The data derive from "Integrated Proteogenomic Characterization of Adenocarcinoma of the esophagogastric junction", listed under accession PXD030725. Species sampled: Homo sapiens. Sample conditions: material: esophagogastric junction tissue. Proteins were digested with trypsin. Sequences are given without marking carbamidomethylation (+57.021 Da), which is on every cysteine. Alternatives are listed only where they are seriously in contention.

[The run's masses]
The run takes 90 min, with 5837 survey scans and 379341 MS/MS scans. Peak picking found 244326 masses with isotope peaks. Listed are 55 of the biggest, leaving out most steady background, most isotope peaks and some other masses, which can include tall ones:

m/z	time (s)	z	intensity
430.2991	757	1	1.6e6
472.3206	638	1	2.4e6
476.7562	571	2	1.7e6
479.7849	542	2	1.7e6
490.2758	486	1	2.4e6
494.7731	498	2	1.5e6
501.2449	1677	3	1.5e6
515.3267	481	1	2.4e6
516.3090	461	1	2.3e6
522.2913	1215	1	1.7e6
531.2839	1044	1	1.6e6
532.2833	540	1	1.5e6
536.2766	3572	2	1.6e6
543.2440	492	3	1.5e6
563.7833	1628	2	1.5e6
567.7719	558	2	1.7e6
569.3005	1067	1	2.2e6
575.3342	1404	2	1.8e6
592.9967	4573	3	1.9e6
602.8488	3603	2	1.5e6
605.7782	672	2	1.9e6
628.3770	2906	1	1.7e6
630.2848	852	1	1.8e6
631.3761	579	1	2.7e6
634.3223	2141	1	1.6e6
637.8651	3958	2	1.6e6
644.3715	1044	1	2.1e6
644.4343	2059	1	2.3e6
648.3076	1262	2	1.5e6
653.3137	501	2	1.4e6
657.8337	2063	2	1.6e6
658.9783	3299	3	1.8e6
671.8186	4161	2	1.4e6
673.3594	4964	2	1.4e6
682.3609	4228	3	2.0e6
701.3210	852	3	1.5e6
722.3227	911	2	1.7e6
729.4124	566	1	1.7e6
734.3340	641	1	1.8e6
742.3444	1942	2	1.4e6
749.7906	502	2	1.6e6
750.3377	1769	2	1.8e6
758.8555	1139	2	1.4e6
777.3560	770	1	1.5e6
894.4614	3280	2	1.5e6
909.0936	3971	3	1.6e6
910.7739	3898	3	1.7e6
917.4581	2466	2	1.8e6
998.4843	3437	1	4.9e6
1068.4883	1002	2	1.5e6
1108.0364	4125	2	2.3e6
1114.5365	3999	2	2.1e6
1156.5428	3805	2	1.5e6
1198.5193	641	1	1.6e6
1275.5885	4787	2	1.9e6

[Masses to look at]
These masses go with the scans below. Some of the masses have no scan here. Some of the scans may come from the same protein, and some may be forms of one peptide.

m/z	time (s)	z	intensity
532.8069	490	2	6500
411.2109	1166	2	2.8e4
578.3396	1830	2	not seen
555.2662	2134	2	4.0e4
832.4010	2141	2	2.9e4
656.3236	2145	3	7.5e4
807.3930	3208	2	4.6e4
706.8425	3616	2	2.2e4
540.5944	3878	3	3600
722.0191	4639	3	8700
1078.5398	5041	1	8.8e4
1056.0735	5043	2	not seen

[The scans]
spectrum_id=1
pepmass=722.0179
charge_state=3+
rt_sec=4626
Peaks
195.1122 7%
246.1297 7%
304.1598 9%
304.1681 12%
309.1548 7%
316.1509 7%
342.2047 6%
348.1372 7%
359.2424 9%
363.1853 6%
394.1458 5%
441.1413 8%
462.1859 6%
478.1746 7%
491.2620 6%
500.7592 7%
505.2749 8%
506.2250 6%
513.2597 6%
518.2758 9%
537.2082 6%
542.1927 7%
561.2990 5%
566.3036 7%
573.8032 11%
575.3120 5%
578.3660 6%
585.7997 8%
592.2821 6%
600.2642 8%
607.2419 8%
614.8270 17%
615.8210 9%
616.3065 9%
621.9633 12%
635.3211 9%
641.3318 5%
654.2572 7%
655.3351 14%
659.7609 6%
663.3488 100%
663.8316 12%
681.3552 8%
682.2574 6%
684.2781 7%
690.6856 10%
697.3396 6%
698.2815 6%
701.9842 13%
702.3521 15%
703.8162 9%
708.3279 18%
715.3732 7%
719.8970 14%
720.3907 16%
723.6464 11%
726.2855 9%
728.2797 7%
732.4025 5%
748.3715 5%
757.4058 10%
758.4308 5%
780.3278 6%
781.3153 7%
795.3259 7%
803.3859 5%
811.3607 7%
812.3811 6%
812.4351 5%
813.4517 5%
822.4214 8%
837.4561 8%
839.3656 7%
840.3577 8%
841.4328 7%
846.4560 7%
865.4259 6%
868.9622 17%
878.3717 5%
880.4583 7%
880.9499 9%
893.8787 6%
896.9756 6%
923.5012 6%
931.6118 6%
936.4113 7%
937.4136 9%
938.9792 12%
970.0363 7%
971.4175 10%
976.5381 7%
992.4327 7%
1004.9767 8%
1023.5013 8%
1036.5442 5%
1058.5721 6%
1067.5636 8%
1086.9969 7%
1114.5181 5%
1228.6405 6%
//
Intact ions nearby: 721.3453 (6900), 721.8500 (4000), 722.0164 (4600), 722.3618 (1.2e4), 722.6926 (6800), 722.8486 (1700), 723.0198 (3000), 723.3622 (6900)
Proposed peptides:
1) GVFMMCIPPPNVTGSLHLGH - more likely than not, 75%
From: Valine--tRNA ligase (VARS1, P26640), if the peptide is right
Assigned peaks:
- b_3, 304.1681
- int(PPN), 309.1548
- int(PPPNV), 505.2749
- y_11(2+), 566.3036
- y_12(2+), 614.8270
- y_6, 663.3488
- a_6, 698.2815
- y_14(2+), 719.8970
- y_7, 720.3907
- b_6, 726.2855
- b_7, 839.3656
- y_16(2+), 865.4259
- b_8, 936.4113
- b_19(2+), 1004.9767
- y_12, 1228.6405

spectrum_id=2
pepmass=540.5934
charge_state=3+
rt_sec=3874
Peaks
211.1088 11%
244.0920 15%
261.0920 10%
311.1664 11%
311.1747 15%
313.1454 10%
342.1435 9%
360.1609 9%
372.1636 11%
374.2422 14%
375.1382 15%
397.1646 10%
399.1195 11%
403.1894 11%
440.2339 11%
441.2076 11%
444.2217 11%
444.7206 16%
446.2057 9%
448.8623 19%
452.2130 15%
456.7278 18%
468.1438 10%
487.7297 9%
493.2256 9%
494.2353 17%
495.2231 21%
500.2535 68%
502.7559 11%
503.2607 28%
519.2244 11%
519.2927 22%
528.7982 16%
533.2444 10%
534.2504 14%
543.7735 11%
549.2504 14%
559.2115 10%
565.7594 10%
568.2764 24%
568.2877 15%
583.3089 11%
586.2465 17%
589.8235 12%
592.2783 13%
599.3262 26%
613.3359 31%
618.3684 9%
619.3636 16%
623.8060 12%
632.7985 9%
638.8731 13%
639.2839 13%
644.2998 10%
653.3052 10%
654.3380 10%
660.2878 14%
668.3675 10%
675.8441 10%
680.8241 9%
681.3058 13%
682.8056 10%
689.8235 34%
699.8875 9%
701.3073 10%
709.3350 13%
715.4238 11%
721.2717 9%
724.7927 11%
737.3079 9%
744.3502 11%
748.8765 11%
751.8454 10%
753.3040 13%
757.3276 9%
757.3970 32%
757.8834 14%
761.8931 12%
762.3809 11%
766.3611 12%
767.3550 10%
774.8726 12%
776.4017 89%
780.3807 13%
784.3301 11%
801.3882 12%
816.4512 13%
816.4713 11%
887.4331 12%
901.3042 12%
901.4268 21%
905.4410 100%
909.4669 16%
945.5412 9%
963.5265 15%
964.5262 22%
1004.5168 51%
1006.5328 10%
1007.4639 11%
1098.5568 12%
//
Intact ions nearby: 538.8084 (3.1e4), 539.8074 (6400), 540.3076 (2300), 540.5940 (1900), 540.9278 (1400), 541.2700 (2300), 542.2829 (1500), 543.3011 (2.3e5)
Proposed peptides:
1) AGLNEMVEYITHSR - almost certain, 99%
From: Serine/threonine-protein phosphatase 2A 56 kDa regulatory subunit delta isoform (PPP2R5D, Q14738)
Assigned peaks:
- y_7-18(2+), 444.2217
- y_4, 500.2535
- y_8(2+), 502.7559
- y_9(2+), 568.2764
- y_5, 613.3359
- y_10(2+), 632.7985
- y_11-18(2+), 680.8241
- y_11-17(2+), 681.3058
- y_11(2+), 689.8235
- y_13-17(2+), 766.3611
- y_13(2+), 774.8726
- y_6, 776.4017
- y_7-18, 887.4331
- y_7, 905.4410
- y_8, 1004.5168

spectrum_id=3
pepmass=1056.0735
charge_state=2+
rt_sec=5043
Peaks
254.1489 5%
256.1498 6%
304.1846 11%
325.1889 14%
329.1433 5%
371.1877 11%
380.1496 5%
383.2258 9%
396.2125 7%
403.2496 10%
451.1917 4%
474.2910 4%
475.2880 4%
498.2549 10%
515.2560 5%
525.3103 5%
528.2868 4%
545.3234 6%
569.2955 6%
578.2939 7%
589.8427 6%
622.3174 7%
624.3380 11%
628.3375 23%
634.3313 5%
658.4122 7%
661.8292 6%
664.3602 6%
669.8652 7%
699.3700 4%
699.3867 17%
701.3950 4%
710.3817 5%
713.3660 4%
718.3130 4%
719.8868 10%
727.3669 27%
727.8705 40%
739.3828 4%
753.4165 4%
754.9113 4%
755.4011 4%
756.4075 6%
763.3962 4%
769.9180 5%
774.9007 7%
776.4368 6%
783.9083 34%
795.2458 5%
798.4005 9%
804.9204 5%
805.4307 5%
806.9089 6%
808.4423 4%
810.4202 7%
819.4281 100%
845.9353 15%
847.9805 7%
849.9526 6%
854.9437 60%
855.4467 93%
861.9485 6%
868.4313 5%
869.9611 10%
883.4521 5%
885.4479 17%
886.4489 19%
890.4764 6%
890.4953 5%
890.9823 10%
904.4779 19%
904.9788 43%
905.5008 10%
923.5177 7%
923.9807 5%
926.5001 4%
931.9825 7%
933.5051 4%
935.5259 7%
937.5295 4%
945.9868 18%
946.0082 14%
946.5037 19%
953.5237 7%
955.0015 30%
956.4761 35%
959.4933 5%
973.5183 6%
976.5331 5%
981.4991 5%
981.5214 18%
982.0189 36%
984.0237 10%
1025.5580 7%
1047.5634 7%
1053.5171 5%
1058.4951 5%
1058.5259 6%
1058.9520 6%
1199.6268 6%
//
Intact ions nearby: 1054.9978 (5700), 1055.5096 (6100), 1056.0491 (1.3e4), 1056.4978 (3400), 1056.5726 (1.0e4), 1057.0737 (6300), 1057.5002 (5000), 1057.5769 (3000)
Proposed peptides:
1) LHTYLAGEAPTLADLAAVTAL - almost certain, 99%
From: Valine--tRNA ligase (VARS1, P26640)
Assigned peaks:
- y_3, 304.1846
- int(AGEA), 329.1433
- int(LAGE), 371.1877
- int(APTL), 383.2258
- y_4, 403.2496
- y_5, 474.2910
- int(PTLAD), 498.2549
- b_4, 515.2560
- y_6, 545.3234
- b_5, 628.3375
- b_12(2+), 634.3313
- y_7, 658.4122
- b_13(2+), 669.8652
- b_6, 699.3867
- b_14(2+), 727.3669
- b_14(2+) iso1, 727.8705
- b_7, 756.4075
- b_15-18(2+), 774.9007
- b_15(2+), 783.9083
- b_16-18(2+), 810.4202
- b_16(2+), 819.4281
- b_17-18(2+), 845.9353
- b_17(2+), 854.9437
- b_17(2+) iso1, 855.4467
- b_8, 885.4479
- b_18(2+), 904.4779
- b_19-18(2+), 946.0082
- b_19-18(2+) iso1, 946.5037
- b_19(2+), 955.0015
- b_9, 956.4761
- b_20-18(2+), 981.5214
- b_20-18(2+) iso1, 982.0189
- prec-17(2+), 1047.5634
- b_10, 1053.5171

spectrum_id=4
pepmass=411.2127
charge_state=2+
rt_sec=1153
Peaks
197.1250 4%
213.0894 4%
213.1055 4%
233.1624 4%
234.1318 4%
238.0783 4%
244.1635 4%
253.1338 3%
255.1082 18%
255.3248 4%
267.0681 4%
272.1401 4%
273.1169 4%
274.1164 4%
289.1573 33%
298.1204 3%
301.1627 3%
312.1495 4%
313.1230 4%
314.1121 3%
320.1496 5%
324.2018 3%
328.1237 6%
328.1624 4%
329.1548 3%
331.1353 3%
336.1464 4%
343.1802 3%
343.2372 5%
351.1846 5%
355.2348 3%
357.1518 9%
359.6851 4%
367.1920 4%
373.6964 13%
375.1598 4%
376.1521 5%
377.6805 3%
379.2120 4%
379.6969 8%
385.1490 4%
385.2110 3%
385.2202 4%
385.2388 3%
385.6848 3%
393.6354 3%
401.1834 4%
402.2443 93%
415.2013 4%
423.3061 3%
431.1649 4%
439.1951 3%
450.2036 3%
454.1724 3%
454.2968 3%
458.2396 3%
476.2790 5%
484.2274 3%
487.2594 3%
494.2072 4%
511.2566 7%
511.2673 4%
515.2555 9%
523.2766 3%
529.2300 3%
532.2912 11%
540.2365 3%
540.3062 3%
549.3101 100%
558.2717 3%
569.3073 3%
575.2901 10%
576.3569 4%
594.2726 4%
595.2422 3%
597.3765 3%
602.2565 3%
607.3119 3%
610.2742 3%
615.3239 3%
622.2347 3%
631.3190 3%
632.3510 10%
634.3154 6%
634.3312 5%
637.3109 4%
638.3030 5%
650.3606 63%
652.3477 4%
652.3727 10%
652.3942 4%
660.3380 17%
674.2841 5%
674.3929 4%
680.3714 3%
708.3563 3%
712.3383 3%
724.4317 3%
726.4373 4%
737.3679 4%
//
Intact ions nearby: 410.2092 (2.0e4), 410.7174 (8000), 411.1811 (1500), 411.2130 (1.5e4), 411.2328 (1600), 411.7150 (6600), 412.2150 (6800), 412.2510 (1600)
Proposed peptides: unknown

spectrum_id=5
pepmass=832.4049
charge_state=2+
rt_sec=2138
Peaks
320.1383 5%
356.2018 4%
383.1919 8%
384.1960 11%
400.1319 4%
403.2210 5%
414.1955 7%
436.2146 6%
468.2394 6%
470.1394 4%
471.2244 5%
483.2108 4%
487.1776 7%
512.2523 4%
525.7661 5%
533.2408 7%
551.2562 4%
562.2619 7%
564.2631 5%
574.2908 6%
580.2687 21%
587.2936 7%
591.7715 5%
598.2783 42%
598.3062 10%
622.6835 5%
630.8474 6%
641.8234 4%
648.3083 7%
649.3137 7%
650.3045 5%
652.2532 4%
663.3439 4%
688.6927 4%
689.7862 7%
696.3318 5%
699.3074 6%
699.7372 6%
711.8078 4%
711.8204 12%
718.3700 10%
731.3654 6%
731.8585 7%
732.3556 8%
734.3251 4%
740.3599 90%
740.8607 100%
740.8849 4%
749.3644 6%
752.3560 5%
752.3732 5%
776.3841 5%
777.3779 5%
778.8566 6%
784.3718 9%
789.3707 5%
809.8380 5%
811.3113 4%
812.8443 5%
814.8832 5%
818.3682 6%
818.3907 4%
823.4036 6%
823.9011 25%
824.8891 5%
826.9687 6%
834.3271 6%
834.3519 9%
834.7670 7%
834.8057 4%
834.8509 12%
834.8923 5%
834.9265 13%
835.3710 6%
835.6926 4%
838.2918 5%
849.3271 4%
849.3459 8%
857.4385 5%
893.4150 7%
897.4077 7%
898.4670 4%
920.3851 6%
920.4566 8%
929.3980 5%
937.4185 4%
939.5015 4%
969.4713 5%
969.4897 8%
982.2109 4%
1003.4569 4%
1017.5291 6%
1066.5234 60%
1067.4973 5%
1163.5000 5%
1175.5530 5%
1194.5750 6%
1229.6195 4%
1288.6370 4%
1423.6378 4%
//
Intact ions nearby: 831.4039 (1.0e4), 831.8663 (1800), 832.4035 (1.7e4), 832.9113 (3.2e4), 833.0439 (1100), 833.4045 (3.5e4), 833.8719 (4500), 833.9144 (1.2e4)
Proposed peptides:
1) PSPTSQPGGHESLVDR - highly likely, 90%
From: Valine--tRNA ligase (VARS1, P26640)
Assigned peaks:
- b_4, 383.1919
- int(PTSQ), 414.1955
- b_6-18, 580.2687
- b_6, 598.2783
- y_6, 718.3700
- y_14(2+), 740.3599
- y_14(2+) iso1, 740.8607
- b_8, 752.3560
- prec-18(2+), 823.4036
- y_9, 969.4713
- y_10, 1066.5234
- y_11, 1194.5750

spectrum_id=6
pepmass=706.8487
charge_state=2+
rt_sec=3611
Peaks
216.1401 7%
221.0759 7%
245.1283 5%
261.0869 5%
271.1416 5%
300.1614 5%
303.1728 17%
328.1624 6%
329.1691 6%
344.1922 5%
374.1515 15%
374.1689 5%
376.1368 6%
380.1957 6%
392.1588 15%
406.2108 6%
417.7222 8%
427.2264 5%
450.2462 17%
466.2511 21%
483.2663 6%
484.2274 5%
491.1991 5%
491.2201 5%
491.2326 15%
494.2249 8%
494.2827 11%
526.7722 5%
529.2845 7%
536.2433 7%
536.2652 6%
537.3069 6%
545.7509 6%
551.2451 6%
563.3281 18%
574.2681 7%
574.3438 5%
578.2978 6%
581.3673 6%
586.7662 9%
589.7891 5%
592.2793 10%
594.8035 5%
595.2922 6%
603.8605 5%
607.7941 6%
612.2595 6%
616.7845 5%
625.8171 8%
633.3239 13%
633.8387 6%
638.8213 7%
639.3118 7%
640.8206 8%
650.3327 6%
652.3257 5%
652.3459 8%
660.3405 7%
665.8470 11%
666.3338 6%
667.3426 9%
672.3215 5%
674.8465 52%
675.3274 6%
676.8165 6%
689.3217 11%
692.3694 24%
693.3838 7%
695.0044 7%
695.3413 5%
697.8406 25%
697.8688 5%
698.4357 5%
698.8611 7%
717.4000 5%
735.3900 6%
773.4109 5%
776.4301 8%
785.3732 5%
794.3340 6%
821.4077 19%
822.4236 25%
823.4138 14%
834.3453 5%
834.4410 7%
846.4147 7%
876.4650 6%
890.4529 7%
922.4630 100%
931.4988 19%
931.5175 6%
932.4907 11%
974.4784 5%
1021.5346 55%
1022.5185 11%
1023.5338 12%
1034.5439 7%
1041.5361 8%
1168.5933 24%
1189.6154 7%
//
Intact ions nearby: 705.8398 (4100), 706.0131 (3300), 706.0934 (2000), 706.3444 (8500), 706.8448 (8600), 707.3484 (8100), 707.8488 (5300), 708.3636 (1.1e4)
Proposed peptides:
1) M(+15.99)PFVTEELFQR - almost certain, 99%
From: Valine--tRNA ligase (VARS1, P26640)
Assigned peaks:
- y_2, 303.1728
- b_3-64, 328.1624
- b_3-18, 374.1515
- b_3, 392.1588
- y_3, 450.2462
- b_4, 491.2326
- y_4, 563.3281
- b_5-18, 574.2681
- b_5, 592.2793
- y_10(2+), 633.3239
- prec-64(2+), 674.8465
- y_5, 692.3694
- prec-18(2+), 697.8406
- y_6, 821.4077
- y_7, 922.4630
- y_8, 1021.5346
- y_9, 1168.5933

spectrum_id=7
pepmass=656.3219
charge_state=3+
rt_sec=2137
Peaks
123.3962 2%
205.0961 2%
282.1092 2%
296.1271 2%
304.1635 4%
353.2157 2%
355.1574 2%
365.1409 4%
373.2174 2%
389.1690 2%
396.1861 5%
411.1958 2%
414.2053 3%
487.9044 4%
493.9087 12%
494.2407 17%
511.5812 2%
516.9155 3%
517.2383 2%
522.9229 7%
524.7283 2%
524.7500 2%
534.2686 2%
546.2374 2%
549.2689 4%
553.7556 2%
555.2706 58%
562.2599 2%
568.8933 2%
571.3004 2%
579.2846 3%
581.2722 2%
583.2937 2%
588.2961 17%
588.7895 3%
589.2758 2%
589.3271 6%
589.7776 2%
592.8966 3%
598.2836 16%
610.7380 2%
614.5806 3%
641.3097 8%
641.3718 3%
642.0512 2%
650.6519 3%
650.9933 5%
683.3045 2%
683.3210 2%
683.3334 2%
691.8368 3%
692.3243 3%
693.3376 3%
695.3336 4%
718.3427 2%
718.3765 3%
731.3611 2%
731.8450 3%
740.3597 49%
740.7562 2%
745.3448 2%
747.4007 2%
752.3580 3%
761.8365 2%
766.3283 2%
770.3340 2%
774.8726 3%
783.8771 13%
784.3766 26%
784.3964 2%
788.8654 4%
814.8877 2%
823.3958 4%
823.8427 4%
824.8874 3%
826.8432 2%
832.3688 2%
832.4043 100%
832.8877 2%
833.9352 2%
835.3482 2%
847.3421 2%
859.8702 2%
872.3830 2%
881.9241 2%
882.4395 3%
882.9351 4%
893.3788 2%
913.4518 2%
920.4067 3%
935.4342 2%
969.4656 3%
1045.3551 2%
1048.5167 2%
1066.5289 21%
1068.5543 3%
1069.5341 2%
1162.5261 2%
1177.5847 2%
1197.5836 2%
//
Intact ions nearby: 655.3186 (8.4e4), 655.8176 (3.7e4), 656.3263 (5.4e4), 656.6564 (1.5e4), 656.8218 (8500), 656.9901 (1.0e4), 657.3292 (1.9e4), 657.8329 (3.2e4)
Relative to scan 5, the neutral mass is about 303.15 Da heavier. The peaks in common include that scan's y_6, y_9, y_10 and y_14(2+).
Proposed peptides:
1) GFVPSPTSQPGGHESLVDR - almost certain, 99%
From: Valine--tRNA ligase (VARS1, P26640)
Assigned peaks:
- b_2, 205.0961
- b_3, 304.1635
- y_16(3+), 555.2706
- y_17(3+), 588.2961
- y_11-18(2+), 588.7895
- y_11-17(2+), 589.2758
- y_5, 589.3271
- y_11-17(2+) iso1, 589.7776
- int(PSPTSQ), 598.2836
- y_12(2+), 641.3097
- prec-17(3+), 650.6519
- y_13-17(2+), 683.3210
- y_13(2+), 691.8368
- y_6, 718.3765
- y_14-18(2+), 731.3611
- y_14-17(2+), 731.8450
- y_14(2+), 740.3597
- y_15-18(2+), 774.8726
- y_15(2+), 783.8771
- y_16-18(2+), 823.3958
- y_16(2+), 832.4043
- y_17(2+), 881.9241
- y_9, 969.4656
- y_10-18, 1048.5167
- y_10, 1066.5289

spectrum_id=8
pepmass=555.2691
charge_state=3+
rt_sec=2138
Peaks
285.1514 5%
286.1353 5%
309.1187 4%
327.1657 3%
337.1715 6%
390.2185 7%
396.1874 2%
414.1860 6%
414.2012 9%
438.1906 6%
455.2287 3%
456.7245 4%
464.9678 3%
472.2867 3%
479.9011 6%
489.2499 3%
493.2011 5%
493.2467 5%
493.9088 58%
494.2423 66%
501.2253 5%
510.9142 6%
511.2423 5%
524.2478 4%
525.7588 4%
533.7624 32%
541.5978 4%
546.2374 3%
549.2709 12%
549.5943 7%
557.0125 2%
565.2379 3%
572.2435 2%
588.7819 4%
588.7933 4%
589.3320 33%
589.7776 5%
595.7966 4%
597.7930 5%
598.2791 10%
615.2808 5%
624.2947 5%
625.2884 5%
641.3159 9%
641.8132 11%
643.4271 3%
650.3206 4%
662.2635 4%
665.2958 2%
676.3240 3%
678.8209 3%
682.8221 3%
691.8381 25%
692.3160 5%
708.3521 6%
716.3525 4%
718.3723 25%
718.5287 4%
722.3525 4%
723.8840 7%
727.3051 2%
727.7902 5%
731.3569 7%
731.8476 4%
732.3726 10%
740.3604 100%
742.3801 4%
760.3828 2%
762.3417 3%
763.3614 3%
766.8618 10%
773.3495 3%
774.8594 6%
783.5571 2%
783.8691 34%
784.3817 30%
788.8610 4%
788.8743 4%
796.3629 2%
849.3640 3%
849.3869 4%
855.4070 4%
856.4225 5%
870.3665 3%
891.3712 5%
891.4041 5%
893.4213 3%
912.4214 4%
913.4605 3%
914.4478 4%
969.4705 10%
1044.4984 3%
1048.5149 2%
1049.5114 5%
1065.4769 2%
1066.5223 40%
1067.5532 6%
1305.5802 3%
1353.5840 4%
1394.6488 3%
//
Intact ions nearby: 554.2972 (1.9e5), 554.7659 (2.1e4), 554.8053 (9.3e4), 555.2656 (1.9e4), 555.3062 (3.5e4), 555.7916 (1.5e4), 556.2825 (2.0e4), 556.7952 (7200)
Same neutral mass as scan 5, at another charge and at about the same time. Recurring here: scan 5's b_6, y_6, y_9, y_10 and y_14(2+).
Proposed peptides:
1) PSPTSQPGGHESLVDR - almost certain, 99%
From: Valine--tRNA ligase (VARS1, P26640)
Assigned peaks:
- y_8(2+), 456.7245
- y_14(3+), 493.9088
- y_14(3+) iso1, 494.2423
- y_10(2+), 533.7624
- prec-18(3+), 549.2709
- prec-17(3+), 549.5943
- int(PGGHES), 565.2379
- y_11-18(2+), 588.7933
- y_5, 589.3320
- y_11(2+), 597.7930
- b_6, 598.2791
- y_12(2+), 641.3159
- y_12(2+) iso1, 641.8132
- b_14-18(2+), 678.8209
- y_13-18(2+), 682.8221
- y_13(2+), 691.8381
- y_6, 718.3723
- y_14-18(2+), 731.3569
- y_14-17(2+), 731.8476
- y_14(2+), 740.3604
- y_15-18(2+), 774.8594
- y_15(2+), 783.8691
- y_9, 969.4705
- y_10-18, 1048.5149
- y_10-17, 1049.5114
- y_10, 1066.5223

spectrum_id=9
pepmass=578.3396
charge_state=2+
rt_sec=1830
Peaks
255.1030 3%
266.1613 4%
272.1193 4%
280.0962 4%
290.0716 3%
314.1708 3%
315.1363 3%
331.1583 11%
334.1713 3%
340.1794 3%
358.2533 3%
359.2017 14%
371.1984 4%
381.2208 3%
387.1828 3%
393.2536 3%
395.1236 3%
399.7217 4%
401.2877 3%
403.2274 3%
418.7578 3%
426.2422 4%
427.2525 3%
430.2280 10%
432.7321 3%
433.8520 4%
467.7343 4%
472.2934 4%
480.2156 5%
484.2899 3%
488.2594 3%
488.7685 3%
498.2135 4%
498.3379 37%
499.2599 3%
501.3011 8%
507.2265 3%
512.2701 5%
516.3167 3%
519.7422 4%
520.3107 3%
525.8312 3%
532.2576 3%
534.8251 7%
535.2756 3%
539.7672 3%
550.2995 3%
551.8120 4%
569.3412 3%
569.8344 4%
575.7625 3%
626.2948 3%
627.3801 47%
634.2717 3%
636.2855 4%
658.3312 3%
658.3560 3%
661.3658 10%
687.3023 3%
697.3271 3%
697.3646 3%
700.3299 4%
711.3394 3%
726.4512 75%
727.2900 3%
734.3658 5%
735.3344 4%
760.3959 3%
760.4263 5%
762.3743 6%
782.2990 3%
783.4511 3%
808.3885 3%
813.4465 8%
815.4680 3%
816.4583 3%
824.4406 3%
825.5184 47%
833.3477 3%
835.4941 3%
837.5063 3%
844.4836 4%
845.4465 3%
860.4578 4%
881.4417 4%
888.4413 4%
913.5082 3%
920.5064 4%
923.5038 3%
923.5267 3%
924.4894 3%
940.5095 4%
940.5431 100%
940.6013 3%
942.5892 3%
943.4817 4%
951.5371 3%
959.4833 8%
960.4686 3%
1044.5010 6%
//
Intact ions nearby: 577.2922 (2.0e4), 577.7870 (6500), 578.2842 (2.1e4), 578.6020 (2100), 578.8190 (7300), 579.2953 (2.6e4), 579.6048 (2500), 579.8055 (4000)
Proposed peptides:
1) SKDVVEPLLR - almost certain, 99%
From: Valine--tRNA ligase (VARS1, P26640)
Assigned peaks:
- int(DVV), 314.1708
- b_3, 331.1583
- y_3, 401.2877
- b_4, 430.2280
- y_4, 498.3379
- b_5-17, 512.2701
- y_9(2+), 534.8251
- prec-18(2+), 569.3412
- prec-17(2+), 569.8344
- y_5, 627.3801
- b_6, 658.3312
- y_6, 726.4512
- y_7, 825.5184
- y_8-17, 923.5267
- y_8, 940.5431

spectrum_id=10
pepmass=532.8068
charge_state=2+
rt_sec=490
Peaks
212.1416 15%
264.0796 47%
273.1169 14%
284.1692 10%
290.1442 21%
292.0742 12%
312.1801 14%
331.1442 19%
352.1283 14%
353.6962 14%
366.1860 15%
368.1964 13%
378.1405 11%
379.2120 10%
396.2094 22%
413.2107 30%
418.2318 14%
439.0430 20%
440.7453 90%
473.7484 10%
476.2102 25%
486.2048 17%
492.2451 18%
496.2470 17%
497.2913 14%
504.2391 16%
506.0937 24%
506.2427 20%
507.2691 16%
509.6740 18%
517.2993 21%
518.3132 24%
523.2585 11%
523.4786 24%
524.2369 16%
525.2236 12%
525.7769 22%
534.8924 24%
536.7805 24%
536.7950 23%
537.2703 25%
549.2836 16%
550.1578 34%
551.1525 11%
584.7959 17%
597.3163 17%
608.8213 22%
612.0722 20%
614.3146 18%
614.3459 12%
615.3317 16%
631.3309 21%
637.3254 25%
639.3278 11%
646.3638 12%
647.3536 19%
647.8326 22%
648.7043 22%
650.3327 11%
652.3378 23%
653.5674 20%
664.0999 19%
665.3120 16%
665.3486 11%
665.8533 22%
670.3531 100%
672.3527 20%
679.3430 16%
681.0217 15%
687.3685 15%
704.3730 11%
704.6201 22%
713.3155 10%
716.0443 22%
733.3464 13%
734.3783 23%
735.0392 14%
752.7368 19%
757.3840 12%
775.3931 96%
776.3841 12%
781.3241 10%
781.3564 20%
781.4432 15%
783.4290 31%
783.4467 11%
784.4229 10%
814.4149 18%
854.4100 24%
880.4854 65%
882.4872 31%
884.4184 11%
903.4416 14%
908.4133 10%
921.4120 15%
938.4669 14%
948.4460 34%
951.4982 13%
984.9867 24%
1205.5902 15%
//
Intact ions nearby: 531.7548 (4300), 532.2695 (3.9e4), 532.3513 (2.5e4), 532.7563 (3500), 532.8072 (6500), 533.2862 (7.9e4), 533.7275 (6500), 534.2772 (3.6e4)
Proposed peptides:
1) ALPLKEEHK - almost certain, 99%
From: Serine/threonine-protein phosphatase 2A 56 kDa regulatory subunit delta isoform (PPP2R5D, Q14738) (or a close relative)
Assigned peaks:
- y_2, 284.1692
- y_3, 413.2107
- y_7(2+), 440.7453
- y_8(2+), 497.2913
- y_4-18, 524.2369
- y_4-17, 525.2236
- y_5-18, 652.3378
- y_5, 670.3531
- b_7, 781.4432
- y_6, 783.4290
- y_7, 880.4854

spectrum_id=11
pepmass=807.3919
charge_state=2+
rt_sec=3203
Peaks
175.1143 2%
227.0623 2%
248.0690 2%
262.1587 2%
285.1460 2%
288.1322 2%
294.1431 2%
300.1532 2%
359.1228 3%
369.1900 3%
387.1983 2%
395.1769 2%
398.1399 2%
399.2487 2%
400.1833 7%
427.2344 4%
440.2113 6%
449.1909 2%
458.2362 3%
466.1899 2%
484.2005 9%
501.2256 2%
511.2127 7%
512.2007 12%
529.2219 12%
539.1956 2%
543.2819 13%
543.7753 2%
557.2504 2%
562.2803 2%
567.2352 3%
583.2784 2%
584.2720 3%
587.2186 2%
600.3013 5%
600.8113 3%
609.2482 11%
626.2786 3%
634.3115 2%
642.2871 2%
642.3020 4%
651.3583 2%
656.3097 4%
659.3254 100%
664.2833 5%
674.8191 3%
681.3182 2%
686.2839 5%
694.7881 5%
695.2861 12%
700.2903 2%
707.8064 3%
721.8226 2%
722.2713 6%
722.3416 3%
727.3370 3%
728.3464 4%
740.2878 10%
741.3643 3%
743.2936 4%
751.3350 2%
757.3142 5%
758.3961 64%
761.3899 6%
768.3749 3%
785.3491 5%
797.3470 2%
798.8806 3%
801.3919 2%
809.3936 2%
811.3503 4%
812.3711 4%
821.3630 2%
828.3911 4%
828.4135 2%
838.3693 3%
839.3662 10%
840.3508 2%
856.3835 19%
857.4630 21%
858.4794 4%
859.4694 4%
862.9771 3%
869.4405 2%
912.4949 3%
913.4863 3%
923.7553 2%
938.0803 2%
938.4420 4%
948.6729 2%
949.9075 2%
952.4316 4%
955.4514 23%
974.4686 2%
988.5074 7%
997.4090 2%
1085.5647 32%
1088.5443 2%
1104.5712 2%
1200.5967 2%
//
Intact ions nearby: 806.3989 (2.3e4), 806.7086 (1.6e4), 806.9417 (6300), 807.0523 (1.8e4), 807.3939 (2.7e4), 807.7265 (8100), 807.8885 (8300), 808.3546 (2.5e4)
Proposed peptides:
1) GIEDNPMVVPLCNR - almost certain, 99%
From: Valine--tRNA ligase (VARS1, P26640)
Assigned peaks:
- b_3, 300.1532
- int(PMVV), 427.2344
- y_3, 449.1909
- a_5, 501.2256
- b_5-18, 511.2127
- b_5-17, 512.2007
- b_5, 529.2219
- y_9(2+), 543.2819
- y_4, 562.2803
- y_10(2+), 600.3013
- b_6-17, 609.2482
- b_6, 626.2786
- y_5-17, 642.3020
- y_5, 659.3254
- y_12(2+), 722.3416
- b_7-17, 740.2878
- y_6-17, 741.3643
- b_7, 757.3142
- y_6, 758.3961
- prec-17(2+), 798.8806
- a_8, 828.3911
- b_8-18, 838.3693
- b_8-17, 839.3662
- b_8, 856.3835
- y_7, 857.4630
- b_9, 955.4514
- y_8, 988.5074
- y_9, 1085.5647

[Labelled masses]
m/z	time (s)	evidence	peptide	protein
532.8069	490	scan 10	ALPLKEEHK	PPP2R5D (or a close relative)
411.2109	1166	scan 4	no label	-
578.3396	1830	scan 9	SKDVVEPLLR	VARS1
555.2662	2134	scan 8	PSPTSQPGGHESLVDR	VARS1
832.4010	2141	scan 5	PSPTSQPGGHESLVDR	VARS1
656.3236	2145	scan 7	GFVPSPTSQPGGHESLVDR	VARS1
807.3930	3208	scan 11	GIEDNPMVVPLCNR	VARS1
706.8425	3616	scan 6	M(+15.99)PFVTEELFQR	VARS1
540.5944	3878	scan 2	AGLNEMVEYITHSR	PPP2R5D
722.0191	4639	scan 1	GVFMMCIPPPNVTGSLHLGH (uncertain)	VARS1, if the peptide is right
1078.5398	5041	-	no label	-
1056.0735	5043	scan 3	LHTYLAGEAPTLADLAAVTAL	VARS1

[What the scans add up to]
- Scans 2 and 10: 2 peptides of Serine/threonine-protein phosphatase 2A 56 kDa regulatory subunit delta isoform (PPP2R5D, Q14738). These scans cover residues 147-160 and 312-320 of its 602 residues. 1 of the peptides could also come from a close relative.
- Scans 3, 5, 6, 7, 8, 9 and 11: 6 peptides of Valine--tRNA ligase (VARS1, P26640). These scans cover residues 148-168, 652-675, 967-985 and 1064-1074 of its 1264 residues. Scan 1 may belong here too.